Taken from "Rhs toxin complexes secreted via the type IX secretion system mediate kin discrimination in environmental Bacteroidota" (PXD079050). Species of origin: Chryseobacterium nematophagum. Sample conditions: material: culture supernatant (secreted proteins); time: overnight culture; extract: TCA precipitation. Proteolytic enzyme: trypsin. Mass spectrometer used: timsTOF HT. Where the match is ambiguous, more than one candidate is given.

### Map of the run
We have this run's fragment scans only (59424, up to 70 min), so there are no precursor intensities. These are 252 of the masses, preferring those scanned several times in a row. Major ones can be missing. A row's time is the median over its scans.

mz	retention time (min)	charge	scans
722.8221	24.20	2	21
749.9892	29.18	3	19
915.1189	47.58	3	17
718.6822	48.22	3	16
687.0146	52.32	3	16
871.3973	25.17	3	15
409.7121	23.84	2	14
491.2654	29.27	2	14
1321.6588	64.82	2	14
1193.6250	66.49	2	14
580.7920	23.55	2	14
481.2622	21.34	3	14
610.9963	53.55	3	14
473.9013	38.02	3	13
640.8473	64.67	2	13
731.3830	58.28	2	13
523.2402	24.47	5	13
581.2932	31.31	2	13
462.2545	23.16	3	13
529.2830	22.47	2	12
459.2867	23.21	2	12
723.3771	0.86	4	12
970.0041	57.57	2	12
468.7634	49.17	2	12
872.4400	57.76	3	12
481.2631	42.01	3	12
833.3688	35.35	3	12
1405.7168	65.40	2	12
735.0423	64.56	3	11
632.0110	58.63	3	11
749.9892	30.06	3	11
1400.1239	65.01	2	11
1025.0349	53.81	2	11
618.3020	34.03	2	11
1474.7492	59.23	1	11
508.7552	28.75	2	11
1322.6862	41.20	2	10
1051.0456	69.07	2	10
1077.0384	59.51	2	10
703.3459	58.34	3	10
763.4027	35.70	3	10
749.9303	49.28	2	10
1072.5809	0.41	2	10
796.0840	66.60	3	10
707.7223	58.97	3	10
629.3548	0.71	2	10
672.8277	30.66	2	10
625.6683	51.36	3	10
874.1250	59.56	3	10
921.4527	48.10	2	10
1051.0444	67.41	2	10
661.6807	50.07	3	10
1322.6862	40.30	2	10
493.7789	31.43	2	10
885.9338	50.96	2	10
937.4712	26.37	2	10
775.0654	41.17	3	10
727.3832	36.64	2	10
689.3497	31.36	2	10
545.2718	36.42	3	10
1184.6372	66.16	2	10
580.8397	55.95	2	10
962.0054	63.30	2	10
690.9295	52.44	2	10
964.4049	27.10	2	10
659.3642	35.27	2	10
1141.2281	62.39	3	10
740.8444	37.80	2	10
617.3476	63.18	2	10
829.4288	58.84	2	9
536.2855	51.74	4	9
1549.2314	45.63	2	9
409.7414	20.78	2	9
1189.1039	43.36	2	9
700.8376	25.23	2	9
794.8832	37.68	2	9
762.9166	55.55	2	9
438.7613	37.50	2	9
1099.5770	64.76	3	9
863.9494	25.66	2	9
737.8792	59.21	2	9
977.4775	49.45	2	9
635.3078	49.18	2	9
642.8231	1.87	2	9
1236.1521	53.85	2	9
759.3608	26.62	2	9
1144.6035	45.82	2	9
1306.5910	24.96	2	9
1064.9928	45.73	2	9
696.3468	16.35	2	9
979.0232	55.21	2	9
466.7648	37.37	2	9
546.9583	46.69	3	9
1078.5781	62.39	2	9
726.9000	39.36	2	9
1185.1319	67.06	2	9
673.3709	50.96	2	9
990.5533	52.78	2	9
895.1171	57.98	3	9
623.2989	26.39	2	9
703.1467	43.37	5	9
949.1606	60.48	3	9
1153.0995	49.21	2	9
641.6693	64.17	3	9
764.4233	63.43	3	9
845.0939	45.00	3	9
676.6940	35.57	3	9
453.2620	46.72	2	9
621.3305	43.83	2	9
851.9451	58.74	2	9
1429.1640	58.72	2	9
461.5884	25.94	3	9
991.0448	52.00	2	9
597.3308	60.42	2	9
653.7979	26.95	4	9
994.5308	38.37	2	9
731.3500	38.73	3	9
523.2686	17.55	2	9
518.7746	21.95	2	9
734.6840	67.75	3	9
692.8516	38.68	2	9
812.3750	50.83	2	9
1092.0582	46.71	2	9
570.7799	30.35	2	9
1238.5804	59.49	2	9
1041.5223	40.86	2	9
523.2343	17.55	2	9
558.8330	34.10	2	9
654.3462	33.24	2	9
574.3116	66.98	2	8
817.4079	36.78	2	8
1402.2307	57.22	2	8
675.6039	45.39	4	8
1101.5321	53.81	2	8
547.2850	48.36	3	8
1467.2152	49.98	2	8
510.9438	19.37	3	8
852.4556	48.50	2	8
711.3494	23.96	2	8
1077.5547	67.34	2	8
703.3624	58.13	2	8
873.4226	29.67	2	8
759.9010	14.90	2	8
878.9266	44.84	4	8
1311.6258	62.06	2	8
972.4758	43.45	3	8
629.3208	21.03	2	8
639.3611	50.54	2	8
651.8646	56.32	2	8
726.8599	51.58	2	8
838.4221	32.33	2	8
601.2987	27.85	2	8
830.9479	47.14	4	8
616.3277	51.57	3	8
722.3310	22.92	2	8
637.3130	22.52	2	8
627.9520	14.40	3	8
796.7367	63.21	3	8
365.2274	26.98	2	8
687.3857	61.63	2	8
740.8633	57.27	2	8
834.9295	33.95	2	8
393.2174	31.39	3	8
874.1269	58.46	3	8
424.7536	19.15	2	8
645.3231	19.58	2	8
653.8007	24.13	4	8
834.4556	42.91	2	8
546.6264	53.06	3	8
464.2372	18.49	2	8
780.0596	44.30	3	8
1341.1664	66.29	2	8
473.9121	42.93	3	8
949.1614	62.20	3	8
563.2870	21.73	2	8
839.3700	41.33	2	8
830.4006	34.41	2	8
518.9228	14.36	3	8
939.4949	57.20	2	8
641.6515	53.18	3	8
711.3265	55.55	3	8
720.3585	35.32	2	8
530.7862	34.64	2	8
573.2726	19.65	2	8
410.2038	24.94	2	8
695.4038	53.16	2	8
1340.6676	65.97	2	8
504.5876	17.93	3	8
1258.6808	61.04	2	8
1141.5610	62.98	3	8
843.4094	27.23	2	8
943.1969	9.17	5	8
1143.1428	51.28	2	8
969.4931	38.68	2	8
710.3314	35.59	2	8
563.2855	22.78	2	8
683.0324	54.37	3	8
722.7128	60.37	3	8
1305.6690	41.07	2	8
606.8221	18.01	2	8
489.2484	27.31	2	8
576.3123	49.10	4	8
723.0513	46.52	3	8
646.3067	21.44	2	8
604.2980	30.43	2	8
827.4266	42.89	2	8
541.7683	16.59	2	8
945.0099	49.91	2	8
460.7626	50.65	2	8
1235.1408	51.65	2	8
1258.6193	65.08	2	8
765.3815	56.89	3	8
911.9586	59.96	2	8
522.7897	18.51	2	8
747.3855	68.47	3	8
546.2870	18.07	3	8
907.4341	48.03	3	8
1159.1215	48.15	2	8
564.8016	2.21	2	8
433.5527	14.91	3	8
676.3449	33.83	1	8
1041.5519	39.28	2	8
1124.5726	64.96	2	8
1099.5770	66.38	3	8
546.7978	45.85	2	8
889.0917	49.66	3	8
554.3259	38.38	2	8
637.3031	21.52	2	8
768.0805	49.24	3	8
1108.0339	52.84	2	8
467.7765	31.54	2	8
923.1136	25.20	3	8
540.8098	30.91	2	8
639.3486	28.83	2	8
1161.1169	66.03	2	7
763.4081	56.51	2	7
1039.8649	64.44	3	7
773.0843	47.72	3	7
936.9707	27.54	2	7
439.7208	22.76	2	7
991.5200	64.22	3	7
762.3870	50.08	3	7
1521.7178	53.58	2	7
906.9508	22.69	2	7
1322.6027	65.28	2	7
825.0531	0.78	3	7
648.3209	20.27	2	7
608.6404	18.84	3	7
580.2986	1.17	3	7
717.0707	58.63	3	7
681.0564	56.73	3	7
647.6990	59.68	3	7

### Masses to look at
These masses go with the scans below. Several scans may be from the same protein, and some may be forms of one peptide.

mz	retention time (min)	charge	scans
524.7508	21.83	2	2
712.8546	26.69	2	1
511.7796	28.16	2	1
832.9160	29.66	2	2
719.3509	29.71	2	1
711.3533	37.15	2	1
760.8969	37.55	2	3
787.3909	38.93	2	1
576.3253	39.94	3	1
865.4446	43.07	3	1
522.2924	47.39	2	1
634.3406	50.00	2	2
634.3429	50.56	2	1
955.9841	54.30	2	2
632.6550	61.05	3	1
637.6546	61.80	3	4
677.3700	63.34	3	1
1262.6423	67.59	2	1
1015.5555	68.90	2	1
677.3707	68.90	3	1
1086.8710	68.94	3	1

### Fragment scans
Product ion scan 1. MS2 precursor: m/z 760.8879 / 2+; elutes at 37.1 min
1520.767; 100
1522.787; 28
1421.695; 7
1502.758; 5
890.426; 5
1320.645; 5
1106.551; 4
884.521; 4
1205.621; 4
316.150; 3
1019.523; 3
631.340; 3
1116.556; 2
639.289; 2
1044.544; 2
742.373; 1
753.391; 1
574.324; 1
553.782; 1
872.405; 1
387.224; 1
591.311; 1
Fragment annotation: y5+ (574.324); y6+ (631.340); y9+ (1019.523); y10+ (1106.551); y10++ (553.782); y11+ (1205.621); y12+ (1320.645); y13+ (1421.695); b3+ (316.150); b8+ (890.426); precursor+ (1520.767)
Possible sequences:
  VTDVSKEMGGIQEK (confidence 99%)

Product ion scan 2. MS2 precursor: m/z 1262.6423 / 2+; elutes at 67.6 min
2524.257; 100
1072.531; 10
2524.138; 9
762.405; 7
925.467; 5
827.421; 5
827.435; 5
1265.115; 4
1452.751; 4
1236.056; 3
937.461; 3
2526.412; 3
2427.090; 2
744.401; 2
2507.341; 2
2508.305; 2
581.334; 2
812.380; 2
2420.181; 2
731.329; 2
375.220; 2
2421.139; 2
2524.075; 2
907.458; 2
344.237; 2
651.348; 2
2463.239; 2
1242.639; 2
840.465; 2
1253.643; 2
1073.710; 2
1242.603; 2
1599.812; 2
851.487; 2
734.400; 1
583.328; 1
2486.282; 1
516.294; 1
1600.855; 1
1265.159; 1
Fragment annotation: y3+ (375.220); y8+ (937.461); y11+ (1242.603); y13+ (1452.751); y14+ (1599.812); b7+ (762.405); b8+ (925.467); b9+ (1072.531); b6-H2O+ (581.334); b7-H2O+ (744.401); b8-H2O+ (907.458); precursor-H2O++ (1253.643); precursor+ (2524.257)
Possible sequences:
  LGLTDVYYFPISAFYGDNIVEK (confidence 90%)

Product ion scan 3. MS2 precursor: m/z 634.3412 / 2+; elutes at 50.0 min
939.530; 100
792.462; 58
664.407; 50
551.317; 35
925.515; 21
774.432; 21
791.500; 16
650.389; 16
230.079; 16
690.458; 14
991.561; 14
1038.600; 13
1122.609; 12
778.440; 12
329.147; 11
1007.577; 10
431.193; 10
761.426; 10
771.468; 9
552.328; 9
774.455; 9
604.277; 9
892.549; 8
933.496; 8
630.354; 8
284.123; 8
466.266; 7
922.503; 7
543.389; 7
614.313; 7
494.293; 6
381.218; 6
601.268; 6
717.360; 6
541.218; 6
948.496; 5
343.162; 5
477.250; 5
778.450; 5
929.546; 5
Fragment annotation: y3+ (381.218); y4+ (494.293); y5+ (551.317); y6+ (664.407); y7+ (792.462); y8+ (939.530); y9+ (1038.600); b2+ (230.079); b3+ (329.147); b5+ (604.277); b6+ (717.360); y8-NH3+ (922.503)
Possible sequences:
  N(deam)NVFQIGLAYK (confidence 65%)
  NN(deam)VFQIGLAYK (confidence 30%)
These differ only in where the modification sits.

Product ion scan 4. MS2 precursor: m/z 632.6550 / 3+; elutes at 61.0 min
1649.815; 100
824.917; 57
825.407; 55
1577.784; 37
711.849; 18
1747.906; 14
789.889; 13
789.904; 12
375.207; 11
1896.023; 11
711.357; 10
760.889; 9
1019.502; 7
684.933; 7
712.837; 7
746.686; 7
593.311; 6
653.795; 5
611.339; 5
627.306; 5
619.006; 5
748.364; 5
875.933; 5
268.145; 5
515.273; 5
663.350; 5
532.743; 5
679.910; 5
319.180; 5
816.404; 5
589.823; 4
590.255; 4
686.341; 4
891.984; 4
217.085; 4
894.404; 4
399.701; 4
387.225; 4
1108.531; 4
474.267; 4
Fragment annotation: y13++ (711.849); y15++ (789.889); y16+ (1649.815); y16++ (825.407); b4+ (375.207); b5+ (474.267); y16-H2O++ (816.404); internal TD (217.085)
Possible sequences:
  FVAGVTDVSKEMGGIQ(deam)EK (confidence 40%)

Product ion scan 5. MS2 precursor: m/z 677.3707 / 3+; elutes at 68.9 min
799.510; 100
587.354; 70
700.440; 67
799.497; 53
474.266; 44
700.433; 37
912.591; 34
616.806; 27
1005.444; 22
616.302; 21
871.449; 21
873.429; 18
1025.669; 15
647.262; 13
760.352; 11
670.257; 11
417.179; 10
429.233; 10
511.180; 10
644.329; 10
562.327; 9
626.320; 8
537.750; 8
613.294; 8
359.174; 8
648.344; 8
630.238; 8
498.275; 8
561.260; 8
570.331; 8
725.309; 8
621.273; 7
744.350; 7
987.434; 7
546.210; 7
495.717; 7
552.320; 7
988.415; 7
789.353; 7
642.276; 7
Fragment annotation: y4+ (474.266); y5+ (587.354); y6+ (700.433); y7+ (799.497); y8+ (912.591); y9+ (1025.669); b3+ (359.174); b8+ (789.353)
Possible sequences:
  NMITGASNSELIVILIDAR (confidence 90%)

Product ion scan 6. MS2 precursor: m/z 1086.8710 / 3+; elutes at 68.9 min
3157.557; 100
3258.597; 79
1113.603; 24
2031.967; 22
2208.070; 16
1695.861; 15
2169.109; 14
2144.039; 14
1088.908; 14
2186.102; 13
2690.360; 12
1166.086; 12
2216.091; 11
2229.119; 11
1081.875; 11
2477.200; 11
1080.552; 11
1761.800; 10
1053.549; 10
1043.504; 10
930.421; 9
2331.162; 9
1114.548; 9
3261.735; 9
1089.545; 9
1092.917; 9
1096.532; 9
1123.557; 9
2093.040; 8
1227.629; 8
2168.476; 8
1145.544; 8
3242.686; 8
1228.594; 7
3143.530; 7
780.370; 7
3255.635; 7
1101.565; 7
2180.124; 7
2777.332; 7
Fragment annotation: y7+ (930.421); y8+ (1043.504); y9+ (1114.548); y10+ (1227.629); b19+ (2031.967); b21+ (2216.091); y9-H2O+ (1096.532); y19-H2O+ (2093.040); precursor+ (3258.597)
Possible sequences:
  IDNGNDFFKPDLSTPEGAIIALENFYTEK (confidence 60%)

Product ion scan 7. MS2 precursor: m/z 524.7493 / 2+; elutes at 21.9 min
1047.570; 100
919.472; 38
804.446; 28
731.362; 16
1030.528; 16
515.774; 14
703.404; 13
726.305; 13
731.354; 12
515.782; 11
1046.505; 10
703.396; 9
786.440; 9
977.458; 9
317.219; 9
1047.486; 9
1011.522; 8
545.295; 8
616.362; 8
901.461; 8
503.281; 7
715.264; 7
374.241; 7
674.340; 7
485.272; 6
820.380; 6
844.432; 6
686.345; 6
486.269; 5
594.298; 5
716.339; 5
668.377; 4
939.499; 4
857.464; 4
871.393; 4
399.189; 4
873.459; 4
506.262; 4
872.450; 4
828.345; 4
Fragment annotation: none made
Possible sequences: unknown
A peptide near this m/z would explain some peaks: KDTSLEGLGK [z=2] - y3+ (317.219); y4+ (374.241); y5+ (503.281); b5+ (545.295); y6+ (616.362); b6+ (674.340); y7+ (703.396); b7+ (731.354); y8+ (804.446); b9+ (901.461); y9+ (919.472)

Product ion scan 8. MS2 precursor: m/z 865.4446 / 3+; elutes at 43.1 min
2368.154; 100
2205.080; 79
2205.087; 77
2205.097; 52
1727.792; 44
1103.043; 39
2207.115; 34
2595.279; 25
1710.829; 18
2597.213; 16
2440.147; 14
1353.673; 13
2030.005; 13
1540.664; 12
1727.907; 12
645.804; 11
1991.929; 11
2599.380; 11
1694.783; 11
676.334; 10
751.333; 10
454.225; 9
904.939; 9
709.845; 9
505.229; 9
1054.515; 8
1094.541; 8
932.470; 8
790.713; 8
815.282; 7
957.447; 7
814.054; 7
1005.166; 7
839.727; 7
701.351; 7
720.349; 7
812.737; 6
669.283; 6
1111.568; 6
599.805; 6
Fragment annotation: y4+ (505.229); y17++ (1054.515); y18+ (2205.080); y18++ (1103.043); y19+ (2368.154); b18+ (2205.097); b18-NH3++ (1094.541)
Possible sequences:
  LIYPNESEEVNKFWLVKDENK (confidence 90%)

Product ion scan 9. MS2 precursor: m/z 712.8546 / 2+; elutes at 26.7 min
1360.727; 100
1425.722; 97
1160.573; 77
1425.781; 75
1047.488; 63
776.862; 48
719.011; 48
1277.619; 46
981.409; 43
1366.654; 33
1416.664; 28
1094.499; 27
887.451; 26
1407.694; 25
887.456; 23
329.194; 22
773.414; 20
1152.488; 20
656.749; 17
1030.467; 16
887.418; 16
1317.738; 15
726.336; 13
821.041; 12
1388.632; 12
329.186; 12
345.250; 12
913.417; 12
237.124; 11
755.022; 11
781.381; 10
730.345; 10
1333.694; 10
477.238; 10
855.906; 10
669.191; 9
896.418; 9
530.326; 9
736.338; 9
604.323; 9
Fragment annotation: y3+ (345.250); y5+ (530.326); y7+ (773.414); y8+ (887.456); y9+ (1047.488); y10+ (1160.573); y9-NH3+ (1030.467); a2+ (237.124)
Possible sequences:
  TYLC(cam)NNENAVVK (confidence 99%)

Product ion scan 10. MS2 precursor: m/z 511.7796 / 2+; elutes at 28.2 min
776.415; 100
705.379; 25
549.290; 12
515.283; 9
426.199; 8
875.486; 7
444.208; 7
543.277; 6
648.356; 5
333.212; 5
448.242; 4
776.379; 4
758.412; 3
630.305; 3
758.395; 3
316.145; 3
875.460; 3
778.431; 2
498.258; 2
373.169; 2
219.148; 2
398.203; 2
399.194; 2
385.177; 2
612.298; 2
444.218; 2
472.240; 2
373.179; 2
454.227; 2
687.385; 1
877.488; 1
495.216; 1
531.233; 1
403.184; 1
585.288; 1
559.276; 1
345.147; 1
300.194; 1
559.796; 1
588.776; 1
Fragment annotation: y3+ (333.212); y4+ (448.242); y5+ (549.290); y6+ (648.356); y7+ (705.379); y8+ (776.415); y9+ (875.486); y8-H2O+ (758.412); a2+ (219.148); internal GVTD (373.169); internal TDVS (403.184)
Possible sequences:
  FVAGVTDVSK (confidence 99%)

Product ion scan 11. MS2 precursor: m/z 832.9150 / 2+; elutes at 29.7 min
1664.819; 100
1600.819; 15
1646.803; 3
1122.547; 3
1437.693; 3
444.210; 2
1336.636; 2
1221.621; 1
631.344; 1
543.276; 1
Fragment annotation: y6+ (631.344); y10+ (1122.547); y11+ (1221.621); y12+ (1336.636); y13+ (1437.693); b5+ (444.210); b6+ (543.276); precursor+ (1664.819)
Possible sequences:
  AGVTDVSKEM(ox)GGIQEK (confidence 90%)

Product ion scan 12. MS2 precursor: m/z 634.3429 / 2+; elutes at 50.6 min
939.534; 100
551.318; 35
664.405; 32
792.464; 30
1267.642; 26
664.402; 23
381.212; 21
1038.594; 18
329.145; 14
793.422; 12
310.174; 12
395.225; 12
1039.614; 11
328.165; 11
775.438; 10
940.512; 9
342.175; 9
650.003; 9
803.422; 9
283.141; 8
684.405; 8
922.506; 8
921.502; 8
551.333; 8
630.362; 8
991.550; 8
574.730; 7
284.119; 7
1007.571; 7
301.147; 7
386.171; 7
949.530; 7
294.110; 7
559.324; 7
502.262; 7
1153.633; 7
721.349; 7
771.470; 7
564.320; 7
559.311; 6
Fragment annotation: y2+ (310.174); y3+ (381.212); y5+ (551.318); y6+ (664.402); y7+ (792.464); y8+ (939.534); y9+ (1038.594); y10+ (1153.633); b3+ (329.145); y7-NH3+ (775.438); y8-NH3+ (922.506); a3+ (301.147)
Possible sequences:
  NN(deam)VFQIGLAYK (confidence 50%)
  N(deam)NVFQIGLAYK (confidence 45%)
These differ only in where the modification sits.

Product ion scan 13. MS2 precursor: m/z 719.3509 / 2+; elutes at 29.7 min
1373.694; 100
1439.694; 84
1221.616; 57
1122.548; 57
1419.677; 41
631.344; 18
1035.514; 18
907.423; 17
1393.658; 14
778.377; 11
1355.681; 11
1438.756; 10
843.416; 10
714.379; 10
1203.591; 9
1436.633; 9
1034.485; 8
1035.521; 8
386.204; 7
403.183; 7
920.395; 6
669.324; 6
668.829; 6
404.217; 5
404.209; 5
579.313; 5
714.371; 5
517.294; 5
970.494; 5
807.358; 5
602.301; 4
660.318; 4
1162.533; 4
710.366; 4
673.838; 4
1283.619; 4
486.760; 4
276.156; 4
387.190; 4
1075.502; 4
Against scan 11, this peptide measures about 227.13 Da lighter. Shared peaks include that scan's y6+, y10+ and y11+.
Fragment annotation: y2+ (276.156); y3+ (404.217); y4+ (517.294); y6+ (631.344); y7+ (778.377); y8+ (907.423); y9+ (1035.514); y10+ (1122.548); y11+ (1221.616); y12++ (668.829); b4+ (403.183); b6+ (660.318); b7+ (807.358); b10+ (1034.485); b11+ (1162.533); y3-H2O+ (386.204); y3-NH3+ (387.190); y7-CH4SO+ (714.379); y11-H2O+ (1203.591); y11-H2O++ (602.301)
Possible sequences:
  TDVSKEM(ox)GGIQEK (confidence 99%)

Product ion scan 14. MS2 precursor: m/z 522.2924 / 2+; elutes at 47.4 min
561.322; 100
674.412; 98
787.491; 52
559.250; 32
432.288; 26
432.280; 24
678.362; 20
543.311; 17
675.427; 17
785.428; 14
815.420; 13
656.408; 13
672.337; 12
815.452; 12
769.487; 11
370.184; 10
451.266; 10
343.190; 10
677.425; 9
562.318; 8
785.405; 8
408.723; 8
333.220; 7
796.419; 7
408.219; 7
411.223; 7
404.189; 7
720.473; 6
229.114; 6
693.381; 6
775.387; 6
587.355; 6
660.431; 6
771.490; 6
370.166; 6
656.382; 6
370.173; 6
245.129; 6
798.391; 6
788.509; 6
Fragment annotation: none made
Possible sequences: no peptide assigned

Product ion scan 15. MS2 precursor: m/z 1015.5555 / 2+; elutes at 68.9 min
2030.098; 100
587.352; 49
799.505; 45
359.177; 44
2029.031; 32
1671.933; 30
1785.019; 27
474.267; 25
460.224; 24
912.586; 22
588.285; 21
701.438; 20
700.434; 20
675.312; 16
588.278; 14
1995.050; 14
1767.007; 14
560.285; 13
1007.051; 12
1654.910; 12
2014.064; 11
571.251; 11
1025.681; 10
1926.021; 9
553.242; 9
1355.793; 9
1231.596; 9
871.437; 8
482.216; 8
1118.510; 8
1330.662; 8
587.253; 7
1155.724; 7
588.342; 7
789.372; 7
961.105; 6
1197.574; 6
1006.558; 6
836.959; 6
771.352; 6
The same neutral mass as scan 5, in a different charge state and at about the same time. The peaks in common include scan 5's b3+, b8+, y4+, y5+, y6+, y7+, y8+ and y9+.
Fragment annotation: y4+ (474.267); y5+ (587.352); y6+ (700.434); y7+ (799.505); y8+ (912.586); y9+ (1025.681); y12+ (1355.793); y16+ (1671.933); y17+ (1785.019); b3+ (359.177); b4+ (460.224); b6+ (588.278); b7+ (675.312); b8+ (789.372); b11+ (1118.510); b12+ (1231.596); b13+ (1330.662); y16-NH3+ (1654.910); y17-H2O+ (1767.007); b6-NH3+ (571.251); b8-H2O+ (771.352); a6+ (560.285); precursor-H2O++ (1006.558); precursor-NH3++ (1007.051); precursor+ (2030.098)
Possible sequences:
  NMITGASNSELIVILIDAR (confidence 99%)

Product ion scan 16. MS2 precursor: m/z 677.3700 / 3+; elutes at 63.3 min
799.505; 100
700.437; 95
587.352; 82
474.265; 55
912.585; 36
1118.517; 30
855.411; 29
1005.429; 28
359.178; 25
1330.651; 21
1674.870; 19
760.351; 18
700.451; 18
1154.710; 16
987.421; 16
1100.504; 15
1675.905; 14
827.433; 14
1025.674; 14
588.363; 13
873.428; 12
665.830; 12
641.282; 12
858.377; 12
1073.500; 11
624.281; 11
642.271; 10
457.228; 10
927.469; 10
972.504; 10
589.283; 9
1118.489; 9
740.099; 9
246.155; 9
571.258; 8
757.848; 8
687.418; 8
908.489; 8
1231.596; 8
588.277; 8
The same precursor as scan 5, but 6 min earlier. Recurring here: that scan's b3+, y4+, y5+, y6+, y7+, y8+ and y9+.
Fragment annotation: y2+ (246.155); y4+ (474.265); y5+ (587.352); y6+ (700.437); y7+ (799.505); y8+ (912.585); y9+ (1025.674); y10+ (1154.710); b3+ (359.178); b6+ (588.277); b10+ (1005.429); b11+ (1118.517); b12+ (1231.596); b13+ (1330.651); b6-NH3+ (571.258); b9-H2O+ (858.377); b10-H2O+ (987.421); b11-H2O+ (1100.504)
Possible sequences:
  NMITGASNSELIVILIDAR (confidence 99%)

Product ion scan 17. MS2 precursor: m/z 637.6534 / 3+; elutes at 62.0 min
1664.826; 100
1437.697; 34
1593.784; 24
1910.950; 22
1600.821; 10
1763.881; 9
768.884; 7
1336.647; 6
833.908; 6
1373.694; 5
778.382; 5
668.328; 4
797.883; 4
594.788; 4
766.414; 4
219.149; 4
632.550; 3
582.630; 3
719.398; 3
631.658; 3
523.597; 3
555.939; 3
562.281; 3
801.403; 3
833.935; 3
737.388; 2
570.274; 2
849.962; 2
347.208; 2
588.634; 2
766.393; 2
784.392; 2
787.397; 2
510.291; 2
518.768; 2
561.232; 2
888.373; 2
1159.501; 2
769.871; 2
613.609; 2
Compared with scan 10, the neutral mass is about 888.39 Da heavier. Moved by the same mass: scan 10's y4+ to 1336.647 (y12+ here), y5+ to 1437.697 (y13+ here), y7+ to 1593.784 (y15+ here), y8+ to 1664.826 (y16+ here), y9+ to 1763.881 (y17+ here).
Fragment annotation: y7+ (778.382); y12+ (1336.647); y13+ (1437.697); y14++ (768.884); y15+ (1593.784); y16+ (1664.826); y17+ (1763.881); y17+++ (588.634); y13-CH4SO+ (1373.694); y16-CH4SO+ (1600.821); a2+ (219.149); precursor-H2O+++ (631.658); precursor+ (1910.950)
Possible sequences:
  FVAGVTDVSKEM(ox)GGIQEK (confidence 90%)

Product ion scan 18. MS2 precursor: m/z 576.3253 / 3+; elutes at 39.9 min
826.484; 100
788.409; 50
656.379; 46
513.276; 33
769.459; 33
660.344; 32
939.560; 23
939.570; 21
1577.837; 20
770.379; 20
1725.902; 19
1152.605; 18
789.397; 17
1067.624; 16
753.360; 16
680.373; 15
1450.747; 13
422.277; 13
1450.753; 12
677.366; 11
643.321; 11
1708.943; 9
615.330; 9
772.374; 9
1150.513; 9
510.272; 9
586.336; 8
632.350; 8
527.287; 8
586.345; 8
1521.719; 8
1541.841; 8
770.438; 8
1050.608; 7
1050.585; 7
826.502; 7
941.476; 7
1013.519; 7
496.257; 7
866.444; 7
Fragment annotation: y3+ (422.277); y5+ (656.379); y6+ (769.459); y7+ (826.484); y8+ (939.570); y9+ (1067.624); y13+ (1541.841); b5+ (513.276); b6+ (660.344); b7+ (788.409); y9-NH3+ (1050.608); b5-NH3+ (496.257); b6-NH3+ (643.321); b7-H2O+ (770.379); b9-NH3+ (941.476); b10-H2O++ (527.287); a6+ (632.350); internal AYKF (510.272)
Possible sequences:
  GKNNVFQIGLAYKFK (confidence 99%)

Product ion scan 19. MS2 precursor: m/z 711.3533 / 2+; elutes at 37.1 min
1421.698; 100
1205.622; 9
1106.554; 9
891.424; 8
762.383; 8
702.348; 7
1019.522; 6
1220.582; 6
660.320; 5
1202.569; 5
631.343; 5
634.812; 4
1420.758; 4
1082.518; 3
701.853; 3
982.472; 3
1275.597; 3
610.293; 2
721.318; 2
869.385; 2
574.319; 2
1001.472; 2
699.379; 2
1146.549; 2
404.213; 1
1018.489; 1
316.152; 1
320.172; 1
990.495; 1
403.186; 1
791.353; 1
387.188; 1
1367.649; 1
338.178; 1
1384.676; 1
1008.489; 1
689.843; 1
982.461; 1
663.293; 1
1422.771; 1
Relative to scan 13, the neutral mass is about 16.00 Da lighter. Recurring here: scan 13's b4+, b6+, y3+ and y6+. Moved by the same mass: that scan's b7+ to 791.353, b10+ to 1018.489, b11+ to 1146.549, y7+ to 762.383, y8+ to 891.424.
Fragment annotation: y3+ (404.213); y5+ (574.319); y6+ (631.343); y7+ (762.383); y8+ (891.424); y9+ (1019.522); y10+ (1106.554); y11+ (1205.622); b3+ (316.152); b4+ (403.186); b6+ (660.320); b7+ (791.353); b10+ (1018.489); b11+ (1146.549); b12+ (1275.597); y3-NH3+ (387.188); b10-NH3+ (1001.472); a10+ (990.495); precursor-H2O++ (702.348); precursor+ (1421.698)
Possible sequences:
  TDVSKEMGGIQEK (confidence 99%)

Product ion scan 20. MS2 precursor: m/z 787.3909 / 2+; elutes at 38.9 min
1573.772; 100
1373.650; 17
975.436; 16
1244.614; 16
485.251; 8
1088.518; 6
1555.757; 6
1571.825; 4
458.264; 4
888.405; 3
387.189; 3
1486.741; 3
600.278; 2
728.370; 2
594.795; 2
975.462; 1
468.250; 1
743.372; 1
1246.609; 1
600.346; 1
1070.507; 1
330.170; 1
Fragment annotation: y3+ (485.251); y4+ (600.278); y5+ (728.370); y6+ (888.405); y7+ (975.436); y8+ (1088.518); y10+ (1244.614); y11+ (1373.650); y12+ (1486.741); b3+ (330.170); b4+ (387.189); y8-H2O+ (1070.507); b5-H2O+ (468.250); precursor+ (1573.772)
Possible sequences:
  SLEGVLSC(cam)KDFYR (confidence 99%)

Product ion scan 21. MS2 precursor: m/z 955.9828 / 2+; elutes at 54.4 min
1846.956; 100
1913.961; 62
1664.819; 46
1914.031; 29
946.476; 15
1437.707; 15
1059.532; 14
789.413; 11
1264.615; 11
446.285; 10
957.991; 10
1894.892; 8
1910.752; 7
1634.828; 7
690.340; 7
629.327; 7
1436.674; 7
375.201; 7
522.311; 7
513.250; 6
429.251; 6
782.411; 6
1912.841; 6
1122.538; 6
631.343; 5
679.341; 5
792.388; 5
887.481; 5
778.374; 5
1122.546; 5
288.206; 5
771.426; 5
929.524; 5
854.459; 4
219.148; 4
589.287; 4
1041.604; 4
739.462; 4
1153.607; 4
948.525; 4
The same neutral mass as scan 17, at another charge, but 8 min earlier. The peaks in common include that scan's y7+, y13+ and y16+.
Fragment annotation: y6+ (631.343); y7+ (778.374); y10+ (1122.546); y13+ (1437.707); y16+ (1664.819); b4+ (375.201); b7+ (690.340); b8+ (789.413); a2+ (219.148)
Possible sequences:
  FVAGVTDVSKEM(ox)GGIQEK (confidence 90%)

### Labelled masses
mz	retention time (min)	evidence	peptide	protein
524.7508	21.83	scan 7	unknown	-
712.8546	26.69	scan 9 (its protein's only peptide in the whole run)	TYLC(cam)NNENAVVK	PKD domain-containing protein (A0A3M7LBM7) (rests on one peptide)
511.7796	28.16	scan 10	FVAGVTDVSK	PorT family protein (A0A3M7LBI4)
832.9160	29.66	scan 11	AGVTDVSKEM(ox)GGIQEK	PorT family protein (A0A3M7LBI4)
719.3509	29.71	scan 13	TDVSKEM(ox)GGIQEK	PorT family protein (A0A3M7LBI4)
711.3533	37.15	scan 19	TDVSKEMGGIQEK	PorT family protein (A0A3M7LBI4)
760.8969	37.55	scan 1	VTDVSKEMGGIQEK	PorT family protein (A0A3M7LBI4)
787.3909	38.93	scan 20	SLEGVLSC(cam)KDFYR	DUF2314 domain-containing protein (A0A3M7LCG4)
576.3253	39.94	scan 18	GKNNVFQIGLAYKFK	PorT family protein (A0A3M7LBI4)
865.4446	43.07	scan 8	LIYPNESEEVNKFWLVKDENK	DUF2314 domain-containing protein (A0A3M7LCG4)
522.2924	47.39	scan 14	unknown	-
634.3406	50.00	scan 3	N(deam)NVFQIGLAYK (site uncertain)	PorT family protein (A0A3M7LBI4)
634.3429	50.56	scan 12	NN(deam)VFQIGLAYK (site uncertain)	PorT family protein (A0A3M7LBI4)
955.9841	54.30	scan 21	FVAGVTDVSKEM(ox)GGIQEK	PorT family protein (A0A3M7LBI4)
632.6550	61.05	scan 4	FVAGVTDVSKEMGGIQ(deam)EK (only a guess)	PorT family protein (A0A3M7LBI4), if the peptide is right
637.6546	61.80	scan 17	FVAGVTDVSKEM(ox)GGIQEK	PorT family protein (A0A3M7LBI4)
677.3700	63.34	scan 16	NMITGASNSELIVILIDAR	sulfate adenylyltransferase (A0A3M7TGP3)
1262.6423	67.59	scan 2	LGLTDVYYFPISAFYGDNIVEK	sulfate adenylyltransferase (A0A3M7TGP3)
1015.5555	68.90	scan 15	NMITGASNSELIVILIDAR	sulfate adenylyltransferase (A0A3M7TGP3)
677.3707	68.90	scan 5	NMITGASNSELIVILIDAR	sulfate adenylyltransferase (A0A3M7TGP3)
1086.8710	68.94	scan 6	IDNGNDFFKPDLSTPEGAIIALENFYTEK (uncertain)	DUF2314 domain-containing protein (A0A3M7LCG4), if the peptide is right

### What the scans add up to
- Scans 1, 3, 10, 11, 12, 13, 17, 18, 19 and 21: 7 peptides of PorT family protein (D1632_11095, A0A3M7LBI4). These scans cover residues 166-198 of its 198 residues. Scan 4 may belong here too.
- Scans 2, 5, 15 and 16: 2 peptides of sulfate adenylyltransferase (D1631_12810, A0A3M7TGP3). These scans cover residues 97-115 and 168-189 of its 413 residues.
- Scans 8 and 20: 2 peptides of DUF2314 domain-containing protein (D1632_08685, A0A3M7LCG4). These scans cover residues 147-159 and 225-245 of its 260 residues. Scan 6 may belong here too.